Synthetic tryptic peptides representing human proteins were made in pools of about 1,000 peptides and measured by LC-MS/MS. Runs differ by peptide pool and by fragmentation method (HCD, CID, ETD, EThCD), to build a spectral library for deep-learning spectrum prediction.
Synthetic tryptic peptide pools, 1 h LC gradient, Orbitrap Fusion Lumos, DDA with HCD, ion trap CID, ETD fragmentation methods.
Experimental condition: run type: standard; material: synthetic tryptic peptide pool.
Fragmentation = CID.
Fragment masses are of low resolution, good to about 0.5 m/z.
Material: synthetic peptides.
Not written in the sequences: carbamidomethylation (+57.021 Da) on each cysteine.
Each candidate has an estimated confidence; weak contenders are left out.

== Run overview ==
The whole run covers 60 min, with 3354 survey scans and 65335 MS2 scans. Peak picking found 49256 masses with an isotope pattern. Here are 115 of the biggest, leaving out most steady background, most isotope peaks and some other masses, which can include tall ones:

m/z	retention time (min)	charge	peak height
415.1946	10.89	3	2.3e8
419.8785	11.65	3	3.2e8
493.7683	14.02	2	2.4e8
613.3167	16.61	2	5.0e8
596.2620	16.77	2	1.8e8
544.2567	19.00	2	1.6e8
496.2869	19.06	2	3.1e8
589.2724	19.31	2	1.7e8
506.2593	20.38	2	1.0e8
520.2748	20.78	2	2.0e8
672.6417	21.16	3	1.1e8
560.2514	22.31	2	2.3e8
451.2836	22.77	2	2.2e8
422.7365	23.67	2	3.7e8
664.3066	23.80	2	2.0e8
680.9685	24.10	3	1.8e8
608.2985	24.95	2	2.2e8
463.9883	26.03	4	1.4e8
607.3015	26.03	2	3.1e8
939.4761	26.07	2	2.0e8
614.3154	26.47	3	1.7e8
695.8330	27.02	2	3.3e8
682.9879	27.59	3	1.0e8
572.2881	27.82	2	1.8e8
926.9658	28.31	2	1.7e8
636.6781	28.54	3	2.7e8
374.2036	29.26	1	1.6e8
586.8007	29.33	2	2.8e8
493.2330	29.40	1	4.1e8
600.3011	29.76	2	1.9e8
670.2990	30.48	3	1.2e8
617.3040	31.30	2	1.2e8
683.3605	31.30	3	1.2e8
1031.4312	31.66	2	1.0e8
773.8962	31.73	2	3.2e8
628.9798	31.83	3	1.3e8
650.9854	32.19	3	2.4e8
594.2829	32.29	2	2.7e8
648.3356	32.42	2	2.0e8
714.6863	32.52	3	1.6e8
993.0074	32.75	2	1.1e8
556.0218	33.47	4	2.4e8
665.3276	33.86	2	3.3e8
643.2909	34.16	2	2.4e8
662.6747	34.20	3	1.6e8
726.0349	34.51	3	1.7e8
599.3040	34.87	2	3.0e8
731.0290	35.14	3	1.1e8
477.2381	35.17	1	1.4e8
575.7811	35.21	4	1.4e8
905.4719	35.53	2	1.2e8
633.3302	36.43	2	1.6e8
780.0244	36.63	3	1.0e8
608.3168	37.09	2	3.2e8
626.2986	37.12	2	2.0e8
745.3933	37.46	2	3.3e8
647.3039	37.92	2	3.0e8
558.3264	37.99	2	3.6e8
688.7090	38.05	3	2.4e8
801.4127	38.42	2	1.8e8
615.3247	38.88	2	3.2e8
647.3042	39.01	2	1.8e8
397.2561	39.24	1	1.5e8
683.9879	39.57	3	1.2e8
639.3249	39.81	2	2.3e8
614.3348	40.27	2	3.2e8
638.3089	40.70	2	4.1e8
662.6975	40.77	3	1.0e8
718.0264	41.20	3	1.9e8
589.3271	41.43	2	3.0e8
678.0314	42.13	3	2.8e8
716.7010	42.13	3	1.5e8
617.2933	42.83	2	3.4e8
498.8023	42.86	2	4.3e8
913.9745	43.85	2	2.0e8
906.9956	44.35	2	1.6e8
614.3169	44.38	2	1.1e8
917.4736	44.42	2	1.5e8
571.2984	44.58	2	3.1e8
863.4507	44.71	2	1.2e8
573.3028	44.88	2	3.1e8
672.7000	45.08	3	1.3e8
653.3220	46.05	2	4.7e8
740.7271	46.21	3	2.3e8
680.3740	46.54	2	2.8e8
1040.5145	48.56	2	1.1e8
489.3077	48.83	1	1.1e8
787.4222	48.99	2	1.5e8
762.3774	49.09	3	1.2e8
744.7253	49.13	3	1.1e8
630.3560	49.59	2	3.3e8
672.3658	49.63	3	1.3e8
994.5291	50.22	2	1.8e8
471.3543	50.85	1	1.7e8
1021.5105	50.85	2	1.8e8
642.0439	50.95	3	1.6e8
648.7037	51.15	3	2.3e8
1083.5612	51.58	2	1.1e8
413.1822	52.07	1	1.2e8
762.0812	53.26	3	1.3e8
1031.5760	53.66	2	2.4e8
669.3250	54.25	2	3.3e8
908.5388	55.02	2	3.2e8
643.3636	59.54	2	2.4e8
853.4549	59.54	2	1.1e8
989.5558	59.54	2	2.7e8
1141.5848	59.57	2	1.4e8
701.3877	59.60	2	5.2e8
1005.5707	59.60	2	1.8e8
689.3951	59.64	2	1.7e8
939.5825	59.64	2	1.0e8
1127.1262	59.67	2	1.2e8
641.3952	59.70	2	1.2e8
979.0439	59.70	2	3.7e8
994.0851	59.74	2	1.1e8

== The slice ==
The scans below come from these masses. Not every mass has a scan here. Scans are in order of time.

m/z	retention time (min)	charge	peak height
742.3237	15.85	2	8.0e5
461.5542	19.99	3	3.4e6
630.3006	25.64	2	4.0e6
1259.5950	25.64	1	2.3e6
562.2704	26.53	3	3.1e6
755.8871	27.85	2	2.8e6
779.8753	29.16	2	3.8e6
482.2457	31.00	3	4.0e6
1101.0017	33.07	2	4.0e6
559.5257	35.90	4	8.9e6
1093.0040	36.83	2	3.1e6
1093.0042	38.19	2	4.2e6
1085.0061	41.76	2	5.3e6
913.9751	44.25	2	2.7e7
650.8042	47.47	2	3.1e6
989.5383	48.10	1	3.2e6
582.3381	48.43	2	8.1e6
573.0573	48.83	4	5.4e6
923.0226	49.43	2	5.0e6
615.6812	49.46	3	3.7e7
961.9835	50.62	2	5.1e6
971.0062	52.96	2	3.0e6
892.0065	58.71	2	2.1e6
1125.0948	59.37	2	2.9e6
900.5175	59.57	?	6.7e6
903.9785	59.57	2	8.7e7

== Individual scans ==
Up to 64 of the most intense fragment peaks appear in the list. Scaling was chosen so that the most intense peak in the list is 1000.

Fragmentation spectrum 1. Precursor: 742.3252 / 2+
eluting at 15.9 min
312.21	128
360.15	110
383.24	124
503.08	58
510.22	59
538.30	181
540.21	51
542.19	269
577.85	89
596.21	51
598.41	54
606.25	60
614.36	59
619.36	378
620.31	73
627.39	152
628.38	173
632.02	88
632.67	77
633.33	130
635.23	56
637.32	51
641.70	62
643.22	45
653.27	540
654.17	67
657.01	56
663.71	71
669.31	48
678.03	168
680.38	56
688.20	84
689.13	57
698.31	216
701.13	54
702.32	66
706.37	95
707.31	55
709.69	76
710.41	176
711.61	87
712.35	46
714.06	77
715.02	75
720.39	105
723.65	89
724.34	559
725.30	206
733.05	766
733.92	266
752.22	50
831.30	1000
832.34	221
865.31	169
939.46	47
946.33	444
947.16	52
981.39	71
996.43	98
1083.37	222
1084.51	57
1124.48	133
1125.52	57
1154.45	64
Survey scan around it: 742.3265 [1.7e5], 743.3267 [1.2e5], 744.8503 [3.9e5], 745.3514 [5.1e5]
Fragment ions: no ion series assigned
Proposed sequence: unknown

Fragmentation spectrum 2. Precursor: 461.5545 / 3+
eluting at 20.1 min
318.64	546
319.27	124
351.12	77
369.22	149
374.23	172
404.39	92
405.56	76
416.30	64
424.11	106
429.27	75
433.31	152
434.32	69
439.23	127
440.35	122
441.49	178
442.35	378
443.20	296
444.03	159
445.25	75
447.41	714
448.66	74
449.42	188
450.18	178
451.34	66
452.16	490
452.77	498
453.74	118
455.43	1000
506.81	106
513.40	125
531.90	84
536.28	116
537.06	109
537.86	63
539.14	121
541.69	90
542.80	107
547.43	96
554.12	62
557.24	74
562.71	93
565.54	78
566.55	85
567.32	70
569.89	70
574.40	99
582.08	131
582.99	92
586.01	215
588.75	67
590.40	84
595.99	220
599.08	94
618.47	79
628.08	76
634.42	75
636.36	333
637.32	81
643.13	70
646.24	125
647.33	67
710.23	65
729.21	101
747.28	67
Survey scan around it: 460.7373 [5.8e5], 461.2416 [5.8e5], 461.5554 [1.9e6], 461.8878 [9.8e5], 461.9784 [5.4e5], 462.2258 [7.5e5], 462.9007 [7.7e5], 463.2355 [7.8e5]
Fragment ions: 539.14 is y5+; 636.36 is y6+ +P; 318.64 is y6++; 506.81 is y10++; 586.01 is y12++ +SA; 646.24 is b7+; 747.28 is b8+ +T; 374.23 is b8++; 536.28 is b12++; 442.35 is b10-H2O++; 369.22 is y3+ or y7++; 637.32 is y6+ isotope; 647.33 is b7+ isotope
Proposed sequence: PDSASGMTPGLGHR (confidence 99%)

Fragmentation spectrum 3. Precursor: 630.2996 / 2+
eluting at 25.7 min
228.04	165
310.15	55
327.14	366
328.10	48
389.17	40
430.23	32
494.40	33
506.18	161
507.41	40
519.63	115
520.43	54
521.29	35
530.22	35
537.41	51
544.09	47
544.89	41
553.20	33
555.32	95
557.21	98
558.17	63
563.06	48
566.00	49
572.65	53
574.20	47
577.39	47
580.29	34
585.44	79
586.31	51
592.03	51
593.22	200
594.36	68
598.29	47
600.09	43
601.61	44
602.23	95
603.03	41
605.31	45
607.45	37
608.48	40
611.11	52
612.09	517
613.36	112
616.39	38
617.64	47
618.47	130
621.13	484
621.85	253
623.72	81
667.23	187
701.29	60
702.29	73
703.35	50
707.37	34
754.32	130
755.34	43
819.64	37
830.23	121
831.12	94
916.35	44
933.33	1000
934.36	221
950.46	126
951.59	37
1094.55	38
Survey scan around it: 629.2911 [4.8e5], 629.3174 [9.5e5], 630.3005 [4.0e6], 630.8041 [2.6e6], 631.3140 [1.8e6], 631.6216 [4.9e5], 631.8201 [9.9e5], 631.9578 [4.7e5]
Fragment ions: 506.18 is y5+; 593.22 is y6+ +S; 707.37 is y7+ +N; 933.33 is y9+ +PE; 228.04 is b2+ +VQ; 327.14 is b3+ +V; 553.20 is b5+ +PE; 667.23 is b6+ +N; 754.32 is b7+ +S; 950.46 is b9+ +PV; 1094.55 is b11+ +GS; 916.35 is y9-NH3+; 621.13 is precursor-H2O++; 594.36 is y6+ isotope; 755.34 is b7+ isotope; 934.36 is y9+ isotope; 951.59 is b9+ isotope
Proposed sequence: VQVPENSPVGSM[+15.9949] (confidence 99%)

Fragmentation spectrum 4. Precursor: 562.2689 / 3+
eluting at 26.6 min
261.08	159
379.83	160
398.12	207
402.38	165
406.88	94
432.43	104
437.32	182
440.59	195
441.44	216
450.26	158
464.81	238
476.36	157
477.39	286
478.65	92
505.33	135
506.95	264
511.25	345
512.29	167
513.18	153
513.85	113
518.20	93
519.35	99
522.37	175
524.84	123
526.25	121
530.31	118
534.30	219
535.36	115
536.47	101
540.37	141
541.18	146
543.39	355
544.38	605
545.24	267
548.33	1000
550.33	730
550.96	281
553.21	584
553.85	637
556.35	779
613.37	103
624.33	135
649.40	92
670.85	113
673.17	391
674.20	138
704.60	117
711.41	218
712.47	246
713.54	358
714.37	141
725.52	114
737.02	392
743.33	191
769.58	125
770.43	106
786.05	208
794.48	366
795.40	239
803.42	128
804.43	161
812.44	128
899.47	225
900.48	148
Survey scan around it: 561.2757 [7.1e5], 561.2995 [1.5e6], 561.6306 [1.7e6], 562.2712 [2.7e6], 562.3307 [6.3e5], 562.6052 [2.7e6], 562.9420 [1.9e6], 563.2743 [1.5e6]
Fragment ions: 261.08 is y2+ +NK; 398.12 is y3+ +H; 511.25 is y4+ +I; 624.33 is y5+ +L; 711.41 is y6+ +S; 812.44 is y7+ +T; 406.88 is y7++; 899.47 is y8+ +S; 450.26 is y8++; 506.95 is y9++ +I; 737.02 is y13++; 794.48 is y14++ +D; 673.17 is b6+; 437.32 is b8++ +IS; 556.35 is precursor-H2O+++; 674.20 is b6+ isotope; 900.48 is y8+ isotope
Proposed sequence: PDGCQDISTSLIHNK (confidence 99%)

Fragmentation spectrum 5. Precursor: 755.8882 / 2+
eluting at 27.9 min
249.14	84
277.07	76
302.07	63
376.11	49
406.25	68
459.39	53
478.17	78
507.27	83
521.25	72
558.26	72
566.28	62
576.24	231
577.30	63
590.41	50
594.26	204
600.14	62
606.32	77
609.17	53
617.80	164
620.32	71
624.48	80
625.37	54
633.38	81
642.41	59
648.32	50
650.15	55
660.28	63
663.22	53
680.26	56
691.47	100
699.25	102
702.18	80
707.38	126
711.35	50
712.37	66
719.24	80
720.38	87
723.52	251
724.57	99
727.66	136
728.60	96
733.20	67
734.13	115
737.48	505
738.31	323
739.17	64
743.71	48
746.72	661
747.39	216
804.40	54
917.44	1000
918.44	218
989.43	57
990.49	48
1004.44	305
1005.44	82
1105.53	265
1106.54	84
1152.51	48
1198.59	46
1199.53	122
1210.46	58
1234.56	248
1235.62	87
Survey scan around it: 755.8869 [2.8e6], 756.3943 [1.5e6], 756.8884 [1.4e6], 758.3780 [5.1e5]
Fragment ions: 478.17 is y4+; 606.32 is y5+ +Q; 707.38 is y6+ +T; 917.44 is y8+ +PL; 459.39 is y8++; 1004.44 is y9+ +S; 1105.53 is y10+ +T; 1234.56 is y11+ +E; 617.80 is y11++; 699.25 is y12++ +Y; 277.07 is b2+ +LY; 406.25 is b3+ +E; 507.27 is b4+ +T; 594.26 is b5+ +S; 804.40 is b7+ +PL; 1235.62 is b11+; 576.24 is b5-H2O+; 249.14 is a2+; 566.28 is a5+; 746.72 is precursor-H2O++; 577.30 is b5-H2O+ isotope; 918.44 is y8+ isotope; 1005.44 is y9+ isotope; 1106.54 is y10+ isotope
Proposed sequence: LYETSPLTQTTEK (confidence 99%)

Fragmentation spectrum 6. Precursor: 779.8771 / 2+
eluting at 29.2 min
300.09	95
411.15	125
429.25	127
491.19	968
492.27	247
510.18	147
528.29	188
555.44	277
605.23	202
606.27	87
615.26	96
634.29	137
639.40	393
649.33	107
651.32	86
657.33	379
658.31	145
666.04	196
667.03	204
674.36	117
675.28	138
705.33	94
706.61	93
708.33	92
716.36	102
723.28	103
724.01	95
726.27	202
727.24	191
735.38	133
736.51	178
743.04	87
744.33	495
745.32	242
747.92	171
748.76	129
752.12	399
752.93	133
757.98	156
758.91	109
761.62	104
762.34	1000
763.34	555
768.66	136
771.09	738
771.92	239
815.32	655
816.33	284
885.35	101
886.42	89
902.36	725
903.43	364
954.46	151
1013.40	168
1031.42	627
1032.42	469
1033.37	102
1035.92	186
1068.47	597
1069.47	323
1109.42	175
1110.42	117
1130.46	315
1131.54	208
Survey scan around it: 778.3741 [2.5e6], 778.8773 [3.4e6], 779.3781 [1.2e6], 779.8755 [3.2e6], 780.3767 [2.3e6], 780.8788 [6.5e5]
Fragment ions: 491.19 is y4+; 605.23 is y5+ +N; 815.32 is y7+ +PL; 902.36 is y8+ +S; 1031.42 is y9+ +E; 1130.46 is y10+ +V; 300.09 is b3+ +EVA; 429.25 is b4+ +E; 528.29 is b5+ +V; 657.33 is b6+ +E; 744.33 is b7+ +S; 954.46 is b9+ +PL; 1068.47 is b10+ +N; 885.35 is y8-NH3+; 1013.40 is y9-H2O+; 411.15 is b4-H2O+; 510.18 is b5-H2O+; 726.27 is b7-H2O+; 771.09 is precursor-H2O++; 492.27 is y4+ isotope; 606.27 is y5+ isotope; 658.31 is b6+ isotope; 745.32 is b7+ isotope; 816.33 is y7+ isotope; 903.43 is y8+ isotope; 1032.42 is y9+ isotope; 1069.47 is b10+ isotope; 1131.54 is y10+ isotope
Proposed sequence: EVAEVESPLNPSCK (confidence 99%)

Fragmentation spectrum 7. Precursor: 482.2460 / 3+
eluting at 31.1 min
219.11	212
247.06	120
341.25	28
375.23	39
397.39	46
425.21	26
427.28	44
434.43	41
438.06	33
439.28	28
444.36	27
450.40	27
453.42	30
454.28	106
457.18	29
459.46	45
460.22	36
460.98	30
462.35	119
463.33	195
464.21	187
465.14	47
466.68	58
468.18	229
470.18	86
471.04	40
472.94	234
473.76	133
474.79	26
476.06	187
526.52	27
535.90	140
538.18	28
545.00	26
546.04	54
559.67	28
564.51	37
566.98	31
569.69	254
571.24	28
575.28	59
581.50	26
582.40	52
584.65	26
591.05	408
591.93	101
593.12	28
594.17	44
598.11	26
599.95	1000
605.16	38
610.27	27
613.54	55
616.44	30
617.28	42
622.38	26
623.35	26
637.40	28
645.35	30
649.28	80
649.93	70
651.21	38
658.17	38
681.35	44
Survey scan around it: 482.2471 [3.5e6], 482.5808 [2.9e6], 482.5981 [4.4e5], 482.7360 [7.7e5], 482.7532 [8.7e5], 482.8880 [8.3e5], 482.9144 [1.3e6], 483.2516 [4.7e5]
Fragment ions: 594.17 is y5+; 681.35 is y6+ +S; 454.28 is y8++ +LI; 535.90 is y9++ +Y; 599.95 is y10++ +Q; 247.06 is b2+ +FV; 375.23 is b3+ +Q; 538.18 is b4+ +Y; 219.11 is a2+
Proposed sequence: FVQYLISAHHTE (confidence 99%)

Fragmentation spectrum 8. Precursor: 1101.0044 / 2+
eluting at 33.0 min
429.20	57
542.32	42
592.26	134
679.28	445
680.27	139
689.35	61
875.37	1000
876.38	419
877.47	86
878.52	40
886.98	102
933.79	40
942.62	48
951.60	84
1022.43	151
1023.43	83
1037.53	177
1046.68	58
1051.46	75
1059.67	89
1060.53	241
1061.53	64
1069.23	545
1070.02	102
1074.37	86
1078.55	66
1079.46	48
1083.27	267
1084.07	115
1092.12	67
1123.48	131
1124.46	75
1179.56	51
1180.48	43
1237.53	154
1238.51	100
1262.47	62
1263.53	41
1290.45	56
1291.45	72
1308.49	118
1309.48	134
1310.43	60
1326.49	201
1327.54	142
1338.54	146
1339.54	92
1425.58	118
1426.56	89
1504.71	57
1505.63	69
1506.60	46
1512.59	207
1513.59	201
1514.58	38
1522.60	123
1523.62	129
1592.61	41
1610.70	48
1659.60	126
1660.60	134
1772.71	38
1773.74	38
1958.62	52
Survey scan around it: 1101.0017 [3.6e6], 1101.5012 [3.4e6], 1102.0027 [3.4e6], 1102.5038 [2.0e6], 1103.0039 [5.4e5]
Fragment ions: 592.26 is y5+; 679.28 is y6+ +S; 875.37 is y8+ +PV; 1022.43 is y9+ +M[+15.9949]; 1123.48 is y10+ +T; 1237.53 is y11+ +N; 1338.54 is y12+ +T; 1425.58 is y13+ +S; 1512.59 is y14+ +S; 1659.60 is y15+ +M[+15.9949]; 1772.71 is y16+ +I; 886.98 is y16++; 951.60 is y17++ +E; 429.20 is b3+ +WIE; 542.32 is b4+ +I; 689.35 is b5+ +M[+15.9949]; 1078.55 is b9+; 1179.56 is b10+ +T; 1326.49 is b11+ +M[+15.9949]; 1522.60 is b13+ +PV; 1060.53 is b9-H2O+; 1308.49 is b11-H2O+; 1309.48 is b11-NH3+; 1504.71 is b13-H2O+; 1505.63 is b13-NH3+; 1592.61 is b14-NH3+; 1092.12 is precursor-H2O++; 680.27 is y6+ isotope; 876.38 is y8+ isotope; 1023.43 is y9+ isotope; 1079.46 is b9+ isotope; 1124.46 is y10+ isotope; 1180.48 is b10+ isotope; 1238.51 is y11+ isotope; 1310.43 is b11-NH3+ isotope; 1327.54 is b11+ isotope; 1339.54 is y12+ isotope; 1426.56 is y13+ isotope; 1506.60 is b13-NH3+ isotope; 1513.59 is y14+ isotope; 1523.62 is b13+ isotope; 1660.60 is y15+ isotope; 1773.74 is y16+ isotope
Proposed sequence: WIEIM[+15.9949]SSTNTM[+15.9949]PVSSCTPK (confidence 99%)

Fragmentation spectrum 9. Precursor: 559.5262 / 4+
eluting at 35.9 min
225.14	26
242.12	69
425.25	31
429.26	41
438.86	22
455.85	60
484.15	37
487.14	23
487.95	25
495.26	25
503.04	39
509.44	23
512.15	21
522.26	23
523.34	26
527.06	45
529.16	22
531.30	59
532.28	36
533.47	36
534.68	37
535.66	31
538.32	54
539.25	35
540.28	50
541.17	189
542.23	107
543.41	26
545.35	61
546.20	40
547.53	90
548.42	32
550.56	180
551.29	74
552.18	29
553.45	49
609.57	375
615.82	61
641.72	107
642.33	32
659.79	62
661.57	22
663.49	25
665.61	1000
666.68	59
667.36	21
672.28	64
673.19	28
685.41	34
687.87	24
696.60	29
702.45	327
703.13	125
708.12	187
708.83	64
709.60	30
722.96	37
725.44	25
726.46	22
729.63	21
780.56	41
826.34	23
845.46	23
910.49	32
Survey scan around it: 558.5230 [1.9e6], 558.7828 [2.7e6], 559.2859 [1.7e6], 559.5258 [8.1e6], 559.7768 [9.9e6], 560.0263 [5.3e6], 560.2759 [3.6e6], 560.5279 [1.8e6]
Fragment ions: 685.41 is y5+; 910.49 is y7+ +PQ; 609.57 is y14+++; 641.72 is y15+++ +P; 665.61 is y16+++ +A; 708.12 is y17+++ +Q; 242.12 is b2+ +IQ; 547.53 is b5+ +APH; 703.13 is b12-H2O++; 548.42 is b5+ isotope
Proposed sequence: IQAPHEDLTCCPQRFLHL (confidence 99%)

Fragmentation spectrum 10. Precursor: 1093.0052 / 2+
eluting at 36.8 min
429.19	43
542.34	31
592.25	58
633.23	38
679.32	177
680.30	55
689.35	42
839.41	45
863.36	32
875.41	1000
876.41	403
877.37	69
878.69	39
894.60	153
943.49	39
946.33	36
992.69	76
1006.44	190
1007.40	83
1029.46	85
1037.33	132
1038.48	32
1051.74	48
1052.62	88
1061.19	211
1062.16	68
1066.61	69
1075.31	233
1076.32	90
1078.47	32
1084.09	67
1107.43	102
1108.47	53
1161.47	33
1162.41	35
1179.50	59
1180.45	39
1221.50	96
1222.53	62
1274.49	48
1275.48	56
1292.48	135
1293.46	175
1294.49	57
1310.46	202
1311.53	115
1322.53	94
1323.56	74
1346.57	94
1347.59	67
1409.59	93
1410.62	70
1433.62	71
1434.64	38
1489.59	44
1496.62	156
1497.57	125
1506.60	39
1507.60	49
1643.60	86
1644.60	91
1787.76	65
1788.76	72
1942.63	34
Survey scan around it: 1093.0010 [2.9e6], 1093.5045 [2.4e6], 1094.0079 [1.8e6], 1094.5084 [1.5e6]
Compared with scan 8, the neutral mass is about 16.00 Da lighter. Recurring here: scan 8's b3+, b4+, b5+, b9+, b10+, y5+, y6+ and y8+. Shifted by that mass: that scan's b11+ to 1310.46, b13+ to 1506.60, y9+ to 1006.44, y10+ to 1107.43, y11+ to 1221.50.
Fragment ions: 592.25 is y5+; 679.32 is y6+ +S; 875.41 is y8+ +PV; 1006.44 is y9+ +M; 1107.43 is y10+ +T; 1221.50 is y11+ +N; 1322.53 is y12+ +T; 1409.59 is y13+ +S; 1496.62 is y14+ +S; 1643.60 is y15+ +M[+15.9949]; 943.49 is y17++ +EI; 429.19 is b3+ +WIE; 542.34 is b4+ +I; 689.35 is b5+ +M[+15.9949]; 863.36 is b7+ +SS; 1078.47 is b9+ +TN; 1179.50 is b10+ +T; 1310.46 is b11+ +M; 1506.60 is b13+ +PV; 946.33 is b8-H2O+; 1161.47 is b10-H2O+; 1162.41 is b10-NH3+; 1292.48 is b11-H2O+; 1293.46 is b11-NH3+; 1489.59 is b13-NH3+; 1084.09 is precursor-H2O++; 680.30 is y6+ isotope; 876.41 is y8+ isotope; 1007.40 is y9+ isotope; 1108.47 is y10+ isotope; 1180.45 is b10+ isotope; 1222.53 is y11+ isotope; 1294.49 is b11-NH3+ isotope; 1311.53 is b11+ isotope; 1323.56 is y12+ isotope; 1410.62 is y13+ isotope; 1497.57 is y14+ isotope; 1644.60 is y15+ isotope
Proposed sequence: WIEIM[+15.9949]SSTNTMPVSSCTPK (confidence 99%)

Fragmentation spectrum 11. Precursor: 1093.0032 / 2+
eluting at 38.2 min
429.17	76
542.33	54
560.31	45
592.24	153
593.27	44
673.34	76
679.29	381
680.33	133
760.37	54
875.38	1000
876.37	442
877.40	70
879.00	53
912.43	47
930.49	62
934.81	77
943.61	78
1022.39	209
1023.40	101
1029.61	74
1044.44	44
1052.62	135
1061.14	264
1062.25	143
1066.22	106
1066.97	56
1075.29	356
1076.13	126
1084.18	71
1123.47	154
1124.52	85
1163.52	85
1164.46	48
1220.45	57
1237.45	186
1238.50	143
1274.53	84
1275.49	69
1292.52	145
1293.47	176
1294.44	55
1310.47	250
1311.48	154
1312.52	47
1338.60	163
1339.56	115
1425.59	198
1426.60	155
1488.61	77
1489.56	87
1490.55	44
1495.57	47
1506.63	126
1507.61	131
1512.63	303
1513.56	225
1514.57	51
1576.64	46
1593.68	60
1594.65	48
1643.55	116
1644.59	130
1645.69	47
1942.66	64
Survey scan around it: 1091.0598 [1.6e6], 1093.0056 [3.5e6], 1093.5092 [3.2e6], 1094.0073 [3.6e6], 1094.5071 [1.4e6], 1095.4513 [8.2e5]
The same precursor as scan 10. A modification may sit on another residue here, which would move the fragments between the two sites. The peaks in common include that scan's b4+, b11+, b13+, y5+, y6+, y8+, y15+ and y17++.
Fragment ions: 592.24 is y5+; 679.29 is y6+ +S; 875.38 is y8+ +PV; 1022.39 is y9+ +M[+15.9949]; 1123.47 is y10+ +T; 1237.45 is y11+ +N; 1338.60 is y12+ +T; 1425.59 is y13+ +S; 1512.63 is y14+ +S; 1643.55 is y15+ +M; 879.00 is y16++ +I; 943.61 is y17++ +E; 429.17 is b3+ +WIE; 542.33 is b4+ +I; 673.34 is b5+ +M; 1163.52 is b10+; 1310.47 is b11+ +M[+15.9949]; 1506.63 is b13+ +PV; 1593.68 is b14+ +S; 1220.45 is y11-NH3+; 1495.57 is y14-NH3+; 930.49 is b8-H2O+; 1044.44 is b9-H2O+; 1292.52 is b11-H2O+; 1293.47 is b11-NH3+; 1488.61 is b13-H2O+; 1489.56 is b13-NH3+; 1576.64 is b14-NH3+; 1084.18 is precursor-H2O++; 593.27 is y5+ isotope; 680.33 is y6+ isotope; 876.37 is y8+ isotope; 1023.40 is y9+ isotope; 1124.52 is y10+ isotope; 1164.46 is b10+ isotope; 1238.50 is y11+ isotope; 1294.44 is b11-NH3+ isotope; 1311.48 is b11+ isotope; 1339.56 is y12+ isotope; 1426.60 is y13+ isotope; 1490.55 is b13-NH3+ isotope; 1507.61 is b13+ isotope; 1513.56 is y14+ isotope; 1594.65 is b14+ isotope; 1644.59 is y15+ isotope
Proposed sequence: WIEIMSSTNTM[+15.9949]PVSSCTPK (confidence 99%)

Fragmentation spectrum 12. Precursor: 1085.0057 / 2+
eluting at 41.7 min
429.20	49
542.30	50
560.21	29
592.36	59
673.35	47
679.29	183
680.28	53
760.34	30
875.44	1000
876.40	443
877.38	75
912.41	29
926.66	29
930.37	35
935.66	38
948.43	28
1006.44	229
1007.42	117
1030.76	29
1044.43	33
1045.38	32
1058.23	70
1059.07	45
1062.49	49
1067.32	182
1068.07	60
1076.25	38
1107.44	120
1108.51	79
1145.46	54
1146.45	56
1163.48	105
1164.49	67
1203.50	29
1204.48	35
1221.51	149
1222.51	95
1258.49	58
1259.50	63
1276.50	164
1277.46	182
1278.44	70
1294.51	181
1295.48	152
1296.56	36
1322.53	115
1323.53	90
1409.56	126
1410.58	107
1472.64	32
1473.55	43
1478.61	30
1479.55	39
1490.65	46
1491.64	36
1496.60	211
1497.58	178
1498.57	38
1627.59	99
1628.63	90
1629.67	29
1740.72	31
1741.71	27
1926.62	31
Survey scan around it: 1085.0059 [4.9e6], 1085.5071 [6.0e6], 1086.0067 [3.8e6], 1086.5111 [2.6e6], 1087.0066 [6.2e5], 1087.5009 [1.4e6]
Compared with scan 11, the neutral mass is about 16.00 Da lighter. Recurring here: scan 11's b3+, b4+, b5+, b10+, y5+, y6+ and y8+. Moved by the same mass: scan 11's b11+ to 1294.51, b13+ to 1490.65, y9+ to 1006.44, y10+ to 1107.44, y11+ to 1221.51.
Fragment ions: 592.36 is y5+; 679.29 is y6+ +S; 875.44 is y8+ +PV; 1006.44 is y9+ +M; 1107.44 is y10+ +T; 1221.51 is y11+ +N; 1322.53 is y12+ +T; 1409.56 is y13+ +S; 1496.60 is y14+ +S; 1627.59 is y15+ +M; 1740.72 is y16+ +I; 429.20 is b3+ +WIE; 542.30 is b4+ +I; 673.35 is b5+ +M; 948.43 is b8+ +SST; 1062.49 is b9+ +N; 1163.48 is b10+ +T; 1294.51 is b11+ +M; 1490.65 is b13+ +PV; 1203.50 is y11-H2O+; 1204.48 is y11-NH3+; 1478.61 is y14-H2O+; 1479.55 is y14-NH3+; 930.37 is b8-H2O+; 1044.43 is b9-H2O+; 1145.46 is b10-H2O+; 1146.45 is b10-NH3+; 1276.50 is b11-H2O+; 1277.46 is b11-NH3+; 1472.64 is b13-H2O+; 1473.55 is b13-NH3+; 680.28 is y6+ isotope; 876.40 is y8+ isotope; 1007.42 is y9+ isotope; 1108.51 is y10+ isotope; 1164.49 is b10+ isotope; 1222.51 is y11+ isotope; 1278.44 is b11-NH3+ isotope; 1295.48 is b11+ isotope; 1323.53 is y12+ isotope; 1410.58 is y13+ isotope; 1491.64 is b13+ isotope; 1497.58 is y14+ isotope; 1628.63 is y15+ isotope; 1741.71 is y16+ isotope
Proposed sequence: WIEIMSSTNTMPVSSCTPK (confidence 99%)

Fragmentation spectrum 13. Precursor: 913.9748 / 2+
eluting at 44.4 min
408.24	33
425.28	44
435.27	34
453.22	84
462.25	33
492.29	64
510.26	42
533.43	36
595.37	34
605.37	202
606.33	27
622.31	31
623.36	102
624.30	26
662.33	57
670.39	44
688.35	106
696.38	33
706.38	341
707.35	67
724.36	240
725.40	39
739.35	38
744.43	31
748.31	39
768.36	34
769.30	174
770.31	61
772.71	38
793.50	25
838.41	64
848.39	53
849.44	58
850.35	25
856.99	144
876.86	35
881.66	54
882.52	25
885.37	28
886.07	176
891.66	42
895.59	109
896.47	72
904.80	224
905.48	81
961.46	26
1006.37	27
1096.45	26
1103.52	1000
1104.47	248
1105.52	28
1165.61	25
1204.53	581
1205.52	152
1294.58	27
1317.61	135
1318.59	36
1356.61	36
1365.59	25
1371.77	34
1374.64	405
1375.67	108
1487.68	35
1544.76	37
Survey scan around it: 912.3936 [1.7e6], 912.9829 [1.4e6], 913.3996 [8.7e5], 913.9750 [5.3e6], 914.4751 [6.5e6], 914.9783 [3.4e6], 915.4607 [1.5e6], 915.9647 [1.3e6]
Fragment ions: 462.25 is y4+; 662.33 is y6+ +EA; 848.39 is y7+ +W; 1006.37 is y9+ +SA; 1103.52 is y10+ +P; 1204.53 is y11+ +T; 1317.61 is y12+ +L; 1374.64 is y13+ +G; 688.35 is y13++; 1487.68 is y14+ +L; 744.43 is y14++; 1544.76 is y15+ +G; 856.99 is y17++ +PA; 453.22 is b6+; 510.26 is b7+ +G; 623.36 is b8+ +L; 724.36 is b9+ +T; 1165.61 is b13+; 1294.58 is b14+ +E; 1365.59 is b15+ +A; 1356.61 is y13-H2O+; 435.27 is b6-H2O+; 492.29 is b7-H2O+; 605.37 is b8-H2O+; 706.38 is b9-H2O+; 961.46 is b12-H2O+; 425.28 is a6+; 595.37 is a8+; 696.38 is a9+; 793.50 is a10+; 904.80 is precursor-H2O++; 624.30 is b8+ isotope; 707.35 is b9-H2O+ isotope; 725.40 is b9+ isotope; 1104.47 is y10+ isotope; 1205.52 is y11+ isotope; 1318.59 is y12+ isotope; 1375.67 is y13+ isotope
Proposed sequence: GGPAGLGLTPSAWEASSLR (confidence 99%)

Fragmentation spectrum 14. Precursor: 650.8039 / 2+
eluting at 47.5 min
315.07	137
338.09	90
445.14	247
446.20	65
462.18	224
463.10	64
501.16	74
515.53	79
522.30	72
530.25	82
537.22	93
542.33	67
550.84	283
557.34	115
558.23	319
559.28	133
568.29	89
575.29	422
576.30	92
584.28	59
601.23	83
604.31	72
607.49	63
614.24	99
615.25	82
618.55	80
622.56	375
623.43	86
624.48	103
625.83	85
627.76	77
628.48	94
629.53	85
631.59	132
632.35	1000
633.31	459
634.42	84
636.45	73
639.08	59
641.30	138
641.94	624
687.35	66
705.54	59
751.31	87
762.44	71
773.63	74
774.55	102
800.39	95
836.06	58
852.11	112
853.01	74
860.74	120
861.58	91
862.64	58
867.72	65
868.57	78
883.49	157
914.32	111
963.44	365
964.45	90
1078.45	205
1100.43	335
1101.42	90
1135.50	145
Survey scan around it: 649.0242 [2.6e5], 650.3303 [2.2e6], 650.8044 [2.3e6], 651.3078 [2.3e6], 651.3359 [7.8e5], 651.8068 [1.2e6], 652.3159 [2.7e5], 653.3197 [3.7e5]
Fragment ions: 338.09 is y3+ +DGF; 501.16 is y4+ +Y; 614.24 is y5+ +L; 751.31 is y6+ +H; 914.32 is y7+ +Y; 1100.43 is y8+ +W; 550.84 is y8++; 601.23 is y9++ +T; 687.35 is b5+; 800.39 is b6+ +L; 963.44 is b7+ +Y; 1078.45 is b8+ +D; 1135.50 is b9+ +G; 568.29 is b9++; 522.30 is a4+; 641.94 is precursor-H2O++; 964.45 is b7+ isotope; 1101.42 is y8+ isotope
Proposed sequence: VTWYHLYDGF (confidence 99%)

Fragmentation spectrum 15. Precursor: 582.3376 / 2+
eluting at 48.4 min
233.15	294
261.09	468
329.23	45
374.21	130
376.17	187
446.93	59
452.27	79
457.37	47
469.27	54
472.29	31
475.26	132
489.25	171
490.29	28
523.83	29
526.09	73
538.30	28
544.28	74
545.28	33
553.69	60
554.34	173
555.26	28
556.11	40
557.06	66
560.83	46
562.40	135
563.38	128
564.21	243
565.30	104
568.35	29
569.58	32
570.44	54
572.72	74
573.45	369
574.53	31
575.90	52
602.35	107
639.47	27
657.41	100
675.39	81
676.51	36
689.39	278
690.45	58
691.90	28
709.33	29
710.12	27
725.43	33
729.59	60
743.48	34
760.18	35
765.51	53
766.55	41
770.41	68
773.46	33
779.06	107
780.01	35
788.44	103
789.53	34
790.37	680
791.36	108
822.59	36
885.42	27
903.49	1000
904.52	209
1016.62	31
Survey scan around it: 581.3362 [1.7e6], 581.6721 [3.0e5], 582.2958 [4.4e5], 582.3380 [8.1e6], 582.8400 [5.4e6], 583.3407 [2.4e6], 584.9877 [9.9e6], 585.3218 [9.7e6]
Fragment ions: 376.17 is y3+ +DNK; 489.25 is y4+ +L; 602.35 is y5+ +I; 689.39 is y6+ +S; 790.37 is y7+ +T; 903.49 is y8+ +I; 1016.62 is y9+ +L; 374.21 is b3+ +FLI; 475.26 is b4+ +T; 562.40 is b5+ +S; 675.39 is b6+ +I; 788.44 is b7+ +L; 472.29 is y4-NH3+; 773.46 is y7-NH3+; 457.37 is b4-H2O+; 544.28 is b5-H2O+; 657.41 is b6-H2O+; 770.41 is b7-H2O+; 233.15 is a2+; 261.09 is y2+ or b2+; 573.45 is precursor-H2O++; 490.29 is y4+ isotope; 545.28 is b5-H2O+ isotope; 676.51 is b6+ isotope; 690.45 is y6+ isotope; 789.53 is b7+ isotope; 791.36 is y7+ isotope; 904.52 is y8+ isotope
Proposed sequence: FLITSILDNK (confidence 99%)

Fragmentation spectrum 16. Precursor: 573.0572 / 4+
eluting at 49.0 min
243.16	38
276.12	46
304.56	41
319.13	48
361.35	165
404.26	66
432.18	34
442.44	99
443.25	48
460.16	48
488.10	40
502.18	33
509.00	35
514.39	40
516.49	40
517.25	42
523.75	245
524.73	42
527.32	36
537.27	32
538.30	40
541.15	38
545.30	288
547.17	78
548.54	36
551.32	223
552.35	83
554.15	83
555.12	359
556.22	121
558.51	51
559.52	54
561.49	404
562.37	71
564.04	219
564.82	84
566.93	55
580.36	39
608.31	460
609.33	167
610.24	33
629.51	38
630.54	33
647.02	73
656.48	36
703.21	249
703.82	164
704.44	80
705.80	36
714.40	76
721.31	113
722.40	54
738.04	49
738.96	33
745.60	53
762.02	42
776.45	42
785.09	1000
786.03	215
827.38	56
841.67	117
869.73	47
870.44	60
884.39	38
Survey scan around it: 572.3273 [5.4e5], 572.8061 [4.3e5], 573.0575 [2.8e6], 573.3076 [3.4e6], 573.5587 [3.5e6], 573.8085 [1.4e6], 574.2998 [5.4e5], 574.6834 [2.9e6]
Fragment ions: 404.26 is y3+ +QTR; 551.32 is y4+ +F; 608.31 is y5+ +G; 721.31 is y6+ +I; 361.35 is y6++; 884.39 is y7+ +Y; 564.04 is y9++ +EL; 714.40 is y11++ +WD; 703.82 is b12++; 785.09 is b13++ +Y; 523.75 is b13+++; 841.67 is b14++ +I; 561.49 is b14+++; 552.35 is y4+ isotope; 609.33 is y5+ isotope; 722.40 is y6+ isotope
Proposed sequence: HVVKN[+0.9840]GLLWDELYIGFQTR (confidence 90%)

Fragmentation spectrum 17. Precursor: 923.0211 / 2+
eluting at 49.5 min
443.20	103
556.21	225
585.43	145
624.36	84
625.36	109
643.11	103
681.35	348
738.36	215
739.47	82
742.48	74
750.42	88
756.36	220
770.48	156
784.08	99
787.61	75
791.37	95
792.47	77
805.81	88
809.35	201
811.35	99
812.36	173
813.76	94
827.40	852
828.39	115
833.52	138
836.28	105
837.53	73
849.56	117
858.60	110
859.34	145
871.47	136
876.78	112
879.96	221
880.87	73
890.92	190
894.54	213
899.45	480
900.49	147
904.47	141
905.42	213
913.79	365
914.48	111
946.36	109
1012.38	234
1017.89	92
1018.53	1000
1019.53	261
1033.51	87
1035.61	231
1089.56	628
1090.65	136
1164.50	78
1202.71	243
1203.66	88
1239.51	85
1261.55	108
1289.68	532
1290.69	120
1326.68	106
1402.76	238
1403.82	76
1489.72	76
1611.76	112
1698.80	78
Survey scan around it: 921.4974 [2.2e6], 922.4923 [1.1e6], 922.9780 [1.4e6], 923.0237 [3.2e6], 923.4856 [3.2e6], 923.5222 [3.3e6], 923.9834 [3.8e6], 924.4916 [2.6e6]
Fragment ions: 1018.53 is y10+; 1089.56 is y11+ +A; 1202.71 is y12+ +L; 1289.68 is y13+ +S; 1402.76 is y14+ +L; 770.48 is y15++ +H; 443.20 is b4+; 556.21 is b5+ +L; 643.11 is b6+ +S; 756.36 is b7+ +L; 827.40 is b8+ +A; 1698.80 is b17+; 904.47 is y9-NH3+; 625.36 is b6-H2O+; 738.36 is b7-H2O+; 809.35 is b8-H2O+; 913.79 is precursor-H2O++; 739.47 is b7-H2O+ isotope; 828.39 is b8+ isotope; 1019.53 is y10+ isotope; 1090.65 is y11+ isotope; 1203.66 is y12+ isotope; 1290.69 is y13+ isotope; 1403.82 is y14+ isotope
Proposed sequence: SFAHLSLAPSFGSLVALK (confidence 99%)

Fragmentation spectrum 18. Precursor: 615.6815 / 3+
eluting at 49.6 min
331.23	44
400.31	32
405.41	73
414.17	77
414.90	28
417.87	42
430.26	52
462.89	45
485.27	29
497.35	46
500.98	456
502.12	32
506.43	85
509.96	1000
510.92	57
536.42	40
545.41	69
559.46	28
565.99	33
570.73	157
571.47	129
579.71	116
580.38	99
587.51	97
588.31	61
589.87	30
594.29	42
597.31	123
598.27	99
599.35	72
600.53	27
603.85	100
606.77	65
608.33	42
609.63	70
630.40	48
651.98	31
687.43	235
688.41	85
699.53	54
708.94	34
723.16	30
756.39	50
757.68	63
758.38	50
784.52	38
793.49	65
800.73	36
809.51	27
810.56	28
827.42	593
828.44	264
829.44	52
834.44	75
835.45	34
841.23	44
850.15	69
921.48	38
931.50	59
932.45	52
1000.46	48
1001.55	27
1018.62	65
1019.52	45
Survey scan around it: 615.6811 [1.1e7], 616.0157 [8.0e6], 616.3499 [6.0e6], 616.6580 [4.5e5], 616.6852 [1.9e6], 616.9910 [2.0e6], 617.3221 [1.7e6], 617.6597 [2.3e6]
Same neutral mass as scan 17, in a different charge state and at about the same time. Shared peaks include that scan's b7+, b8+ and y10+.
Fragment ions: 331.23 is y3+ +ALK; 430.26 is y4+ +V; 630.40 is y6+ +SL; 687.43 is y7+ +G; 834.44 is y8+ +F; 921.48 is y9+ +S; 1018.62 is y10+ +P; 509.96 is y10++; 545.41 is y11++ +A; 756.39 is b7+; 827.42 is b8+ +A; 506.43 is b10++ +PS; 579.71 is b11++ +F; 500.98 is y10-H2O++; 570.73 is b11-H2O++; 688.41 is y7+ isotope; 828.44 is b8+ isotope; 835.45 is y8+ isotope; 1019.52 is y10+ isotope
Proposed sequence: SFAHLSLAPSFGSLVALK (confidence 99%)

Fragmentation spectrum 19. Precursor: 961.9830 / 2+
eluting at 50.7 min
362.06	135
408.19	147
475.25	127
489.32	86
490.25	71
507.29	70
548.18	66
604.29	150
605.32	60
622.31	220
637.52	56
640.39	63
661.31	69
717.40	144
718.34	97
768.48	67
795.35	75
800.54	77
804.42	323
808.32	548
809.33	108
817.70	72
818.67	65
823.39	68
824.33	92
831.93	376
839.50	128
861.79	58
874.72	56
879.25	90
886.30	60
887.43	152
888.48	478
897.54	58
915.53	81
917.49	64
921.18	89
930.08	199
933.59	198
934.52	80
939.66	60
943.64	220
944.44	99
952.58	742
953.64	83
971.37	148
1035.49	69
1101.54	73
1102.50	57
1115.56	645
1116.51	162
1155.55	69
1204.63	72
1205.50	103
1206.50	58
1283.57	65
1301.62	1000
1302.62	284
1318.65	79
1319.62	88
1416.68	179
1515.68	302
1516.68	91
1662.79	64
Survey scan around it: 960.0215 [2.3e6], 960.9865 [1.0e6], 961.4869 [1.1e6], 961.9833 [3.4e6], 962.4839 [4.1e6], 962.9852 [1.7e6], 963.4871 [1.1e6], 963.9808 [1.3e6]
Fragment ions: 408.19 is y3+ +M[+15.9949]LE; 507.29 is y4+ +V; 808.32 is y6+ +WD; 971.37 is y7+ +Y; 1155.55 is y9+ +AL; 804.42 is y13++; 640.39 is b6+; 768.48 is b7+ +K; 839.50 is b8+ +A; 952.58 is b9+ +L; 1115.56 is b10+ +Y; 1301.62 is b11+ +W; 1416.68 is b12+ +D; 1515.68 is b13+ +V; 1662.79 is b14+ +M[+15.9949]; 831.93 is b14++; 888.48 is b15++ +L; 604.29 is y5-H2O+; 795.35 is y13-H2O++; 622.31 is b6-H2O+ or y5+; 605.32 is y5-H2O+ isotope; 809.33 is y6+ isotope; 953.64 is b9+ isotope; 1116.51 is b10+ isotope; 1302.62 is b11+ isotope; 1516.68 is b13+ isotope
Proposed sequence: SLDPVQKALYWDVM[+15.9949]LE (confidence 99%)

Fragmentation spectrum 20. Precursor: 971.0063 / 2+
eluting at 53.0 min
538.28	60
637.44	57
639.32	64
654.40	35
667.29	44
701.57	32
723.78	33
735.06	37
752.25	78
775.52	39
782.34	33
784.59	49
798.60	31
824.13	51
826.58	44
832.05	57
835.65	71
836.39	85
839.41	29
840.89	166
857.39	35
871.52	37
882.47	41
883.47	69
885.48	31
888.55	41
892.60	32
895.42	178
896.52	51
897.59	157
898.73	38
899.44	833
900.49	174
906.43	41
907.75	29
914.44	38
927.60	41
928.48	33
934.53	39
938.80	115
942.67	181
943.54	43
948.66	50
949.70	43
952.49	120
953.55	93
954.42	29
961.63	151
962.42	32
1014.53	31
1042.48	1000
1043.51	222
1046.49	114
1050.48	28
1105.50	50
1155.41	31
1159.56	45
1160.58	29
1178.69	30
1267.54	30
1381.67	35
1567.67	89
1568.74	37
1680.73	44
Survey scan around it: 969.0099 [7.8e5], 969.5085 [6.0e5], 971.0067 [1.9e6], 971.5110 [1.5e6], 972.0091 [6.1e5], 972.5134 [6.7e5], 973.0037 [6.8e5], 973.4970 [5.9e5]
Fragment ions: 899.44 is y8+; 1046.49 is y9+ +F; 1159.56 is y10+ +L; 782.34 is b6+; 895.42 is b7+ +L; 1042.48 is b8+ +F; 1267.54 is b10+ +PQ; 1381.67 is b11+ +N; 1567.67 is b13+ +SV; 1680.73 is b14+ +I; 840.89 is b14++; 882.47 is y8-NH3+; 1014.53 is a8+; 897.59 is y15++ or b15++; 961.63 is precursor-H2O++; 896.52 is b7+ isotope; 900.49 is y8+ isotope; 1043.51 is b8+ isotope; 1160.58 is y10+ isotope; 1568.74 is b13+ isotope
Proposed sequence: FDIYDKLFPQNSVIIE (confidence 99%)

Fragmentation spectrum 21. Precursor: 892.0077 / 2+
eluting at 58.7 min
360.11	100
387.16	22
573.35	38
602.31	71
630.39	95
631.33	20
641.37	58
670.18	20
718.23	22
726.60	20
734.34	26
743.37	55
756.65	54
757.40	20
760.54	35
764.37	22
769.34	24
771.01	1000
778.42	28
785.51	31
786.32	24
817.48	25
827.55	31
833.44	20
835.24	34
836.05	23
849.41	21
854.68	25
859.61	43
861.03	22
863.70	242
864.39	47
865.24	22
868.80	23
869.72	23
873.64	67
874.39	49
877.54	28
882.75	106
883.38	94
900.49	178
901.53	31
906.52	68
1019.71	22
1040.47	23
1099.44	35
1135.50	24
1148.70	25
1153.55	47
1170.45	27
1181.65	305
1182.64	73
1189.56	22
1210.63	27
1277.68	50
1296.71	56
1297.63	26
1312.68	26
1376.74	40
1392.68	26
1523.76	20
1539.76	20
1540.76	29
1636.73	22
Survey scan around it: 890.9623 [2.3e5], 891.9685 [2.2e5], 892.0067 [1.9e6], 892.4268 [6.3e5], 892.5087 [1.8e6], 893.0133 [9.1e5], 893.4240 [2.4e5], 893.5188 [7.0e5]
Fragment ions: 900.49 is y8+; 1181.65 is y11+ +PAI; 1296.71 is y12+ +D; 1540.76 is y14+ +PF; 771.01 is y14++; 827.55 is y15++ +I; 602.31 is b5+; 883.38 is b8+ +PAI; 1376.74 is b13+; 1539.76 is b14+ +Y; 785.51 is y7-H2O+; 1523.76 is y14-NH3+; 882.75 is precursor-H2O++; 901.53 is y8+ isotope; 1182.64 is y11+ isotope; 1297.63 is y12+ isotope
Proposed sequence: EIPFDPAIPLLGIYPK (confidence 99%)

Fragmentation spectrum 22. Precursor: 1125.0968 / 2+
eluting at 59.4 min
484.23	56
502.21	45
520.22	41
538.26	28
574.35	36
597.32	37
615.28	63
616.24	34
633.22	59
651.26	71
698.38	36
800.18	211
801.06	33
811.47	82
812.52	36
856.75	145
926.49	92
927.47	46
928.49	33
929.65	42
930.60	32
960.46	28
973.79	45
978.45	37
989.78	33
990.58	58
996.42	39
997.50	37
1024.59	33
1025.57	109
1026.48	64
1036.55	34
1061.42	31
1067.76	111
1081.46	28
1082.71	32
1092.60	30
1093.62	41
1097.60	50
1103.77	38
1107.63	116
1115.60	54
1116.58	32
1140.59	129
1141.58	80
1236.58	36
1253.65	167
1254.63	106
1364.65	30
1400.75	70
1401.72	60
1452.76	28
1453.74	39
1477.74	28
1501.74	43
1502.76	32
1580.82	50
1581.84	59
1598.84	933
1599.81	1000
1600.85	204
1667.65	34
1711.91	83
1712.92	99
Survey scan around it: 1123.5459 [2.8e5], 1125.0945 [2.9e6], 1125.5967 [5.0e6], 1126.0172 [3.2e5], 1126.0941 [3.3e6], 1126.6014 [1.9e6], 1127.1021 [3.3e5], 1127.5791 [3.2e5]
Fragment ions: 484.23 is y4+; 597.32 is y5+ +I; 698.38 is y6+ +T; 811.47 is y7+ +L; 926.49 is y8+ +D; 1025.57 is y9+ +V; 1140.59 is y10+ +D; 1253.65 is y11+ +L; 1400.75 is y12+ +F; 1501.74 is y13+ +T; 1598.84 is y14+ +P; 800.18 is y14++; 1711.91 is y15+ +L; 856.75 is y15++; 1067.76 is y19++; 538.26 is b5+; 651.26 is b6+ +L; 996.42 is b9+ +PTF; 1236.58 is y11-NH3+; 1580.82 is y14-H2O+; 1581.84 is y14-NH3+; 520.22 is b5-H2O+; 633.22 is b6-H2O+; 978.45 is b9-H2O+; 812.52 is y7+ isotope; 927.47 is y8+ isotope; 1026.48 is y9+ isotope; 1141.58 is y10+ isotope; 1254.63 is y11+ isotope; 1401.72 is y12+ isotope; 1502.76 is y13+ isotope; 1599.81 is y14+ isotope; 1712.92 is y15+ isotope
Proposed sequence: DSTSFLPTFLDVDLTISHIK (confidence 90%)

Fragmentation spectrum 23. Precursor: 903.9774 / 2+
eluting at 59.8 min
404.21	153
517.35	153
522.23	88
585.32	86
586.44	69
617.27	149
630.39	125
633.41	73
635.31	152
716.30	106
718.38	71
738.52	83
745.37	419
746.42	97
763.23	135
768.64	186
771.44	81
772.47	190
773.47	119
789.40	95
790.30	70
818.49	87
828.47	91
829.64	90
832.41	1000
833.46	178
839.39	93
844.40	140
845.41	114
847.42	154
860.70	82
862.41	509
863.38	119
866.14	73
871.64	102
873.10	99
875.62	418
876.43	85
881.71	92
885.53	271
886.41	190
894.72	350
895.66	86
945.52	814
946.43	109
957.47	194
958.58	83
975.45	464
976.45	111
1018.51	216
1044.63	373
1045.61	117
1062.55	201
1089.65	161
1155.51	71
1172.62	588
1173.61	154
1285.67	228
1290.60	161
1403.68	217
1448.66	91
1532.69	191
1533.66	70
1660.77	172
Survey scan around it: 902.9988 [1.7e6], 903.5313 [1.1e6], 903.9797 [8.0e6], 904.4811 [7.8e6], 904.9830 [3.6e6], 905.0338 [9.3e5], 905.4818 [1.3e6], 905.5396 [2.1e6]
Fragment ions: 404.21 is y4+; 517.35 is y5+ +L; 630.39 is y6+ +L; 745.37 is y7+ +D; 832.41 is y8+ +S; 945.52 is y9+ +L; 1044.63 is y10+ +V; 1172.62 is y11+ +Q; 1285.67 is y12+ +I; 1448.66 is y13+ +Y; 789.40 is y14++ +E; 875.62 is y16++ +AT; 522.23 is b5+; 635.31 is b6+ +I; 763.23 is b7+ +Q; 862.41 is b8+ +V; 975.45 is b9+ +L; 1062.55 is b10+ +S; 1290.60 is b12+ +DL; 1403.68 is b13+ +L; 1532.69 is b14+ +E; 1660.77 is b16+ +GA; 1155.51 is y11-NH3+; 617.27 is b6-H2O+; 844.40 is b8-H2O+; 957.47 is b9-H2O+; 894.72 is precursor-H2O++; 746.42 is y7+ isotope; 833.46 is y8+ isotope; 863.38 is b8+ isotope; 946.43 is y9+ isotope; 958.58 is b9-H2O+ isotope; 976.45 is b9+ isotope; 1045.61 is y10+ isotope; 1173.61 is y11+ isotope; 1533.66 is b14+ isotope
Proposed sequence: GATEYIQVLSDLLEGAK (confidence 99%)

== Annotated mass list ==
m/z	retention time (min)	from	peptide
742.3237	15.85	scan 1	unassigned
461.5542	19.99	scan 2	PDSASGMTPGLGHR
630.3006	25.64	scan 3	VQVPENSPVGSM[+15.9949]
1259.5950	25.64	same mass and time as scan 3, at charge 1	VQVPENSPVGSM[+15.9949]
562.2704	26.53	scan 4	PDGCQDISTSLIHNK
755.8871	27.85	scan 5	LYETSPLTQTTEK
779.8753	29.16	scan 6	EVAEVESPLNPSCK
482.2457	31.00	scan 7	FVQYLISAHHTE
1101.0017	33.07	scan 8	WIEIM[+15.9949]SSTNTM[+15.9949]PVSSCTPK
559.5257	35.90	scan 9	IQAPHEDLTCCPQRFLHL
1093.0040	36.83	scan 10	WIEIM[+15.9949]SSTNTMPVSSCTPK
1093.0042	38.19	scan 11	WIEIMSSTNTM[+15.9949]PVSSCTPK
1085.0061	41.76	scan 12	WIEIMSSTNTMPVSSCTPK
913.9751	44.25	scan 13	GGPAGLGLTPSAWEASSLR
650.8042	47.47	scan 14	VTWYHLYDGF
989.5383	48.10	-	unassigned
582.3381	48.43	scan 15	FLITSILDNK
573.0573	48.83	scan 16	HVVKN[+0.9840]GLLWDELYIGFQTR
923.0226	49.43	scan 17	SFAHLSLAPSFGSLVALK
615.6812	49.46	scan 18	SFAHLSLAPSFGSLVALK
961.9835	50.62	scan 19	SLDPVQKALYWDVM[+15.9949]LE
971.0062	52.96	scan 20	FDIYDKLFPQNSVIIE
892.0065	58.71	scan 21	EIPFDPAIPLLGIYPK
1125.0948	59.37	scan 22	DSTSFLPTFLDVDLTISHIK
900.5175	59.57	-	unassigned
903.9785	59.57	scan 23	GATEYIQVLSDLLEGAK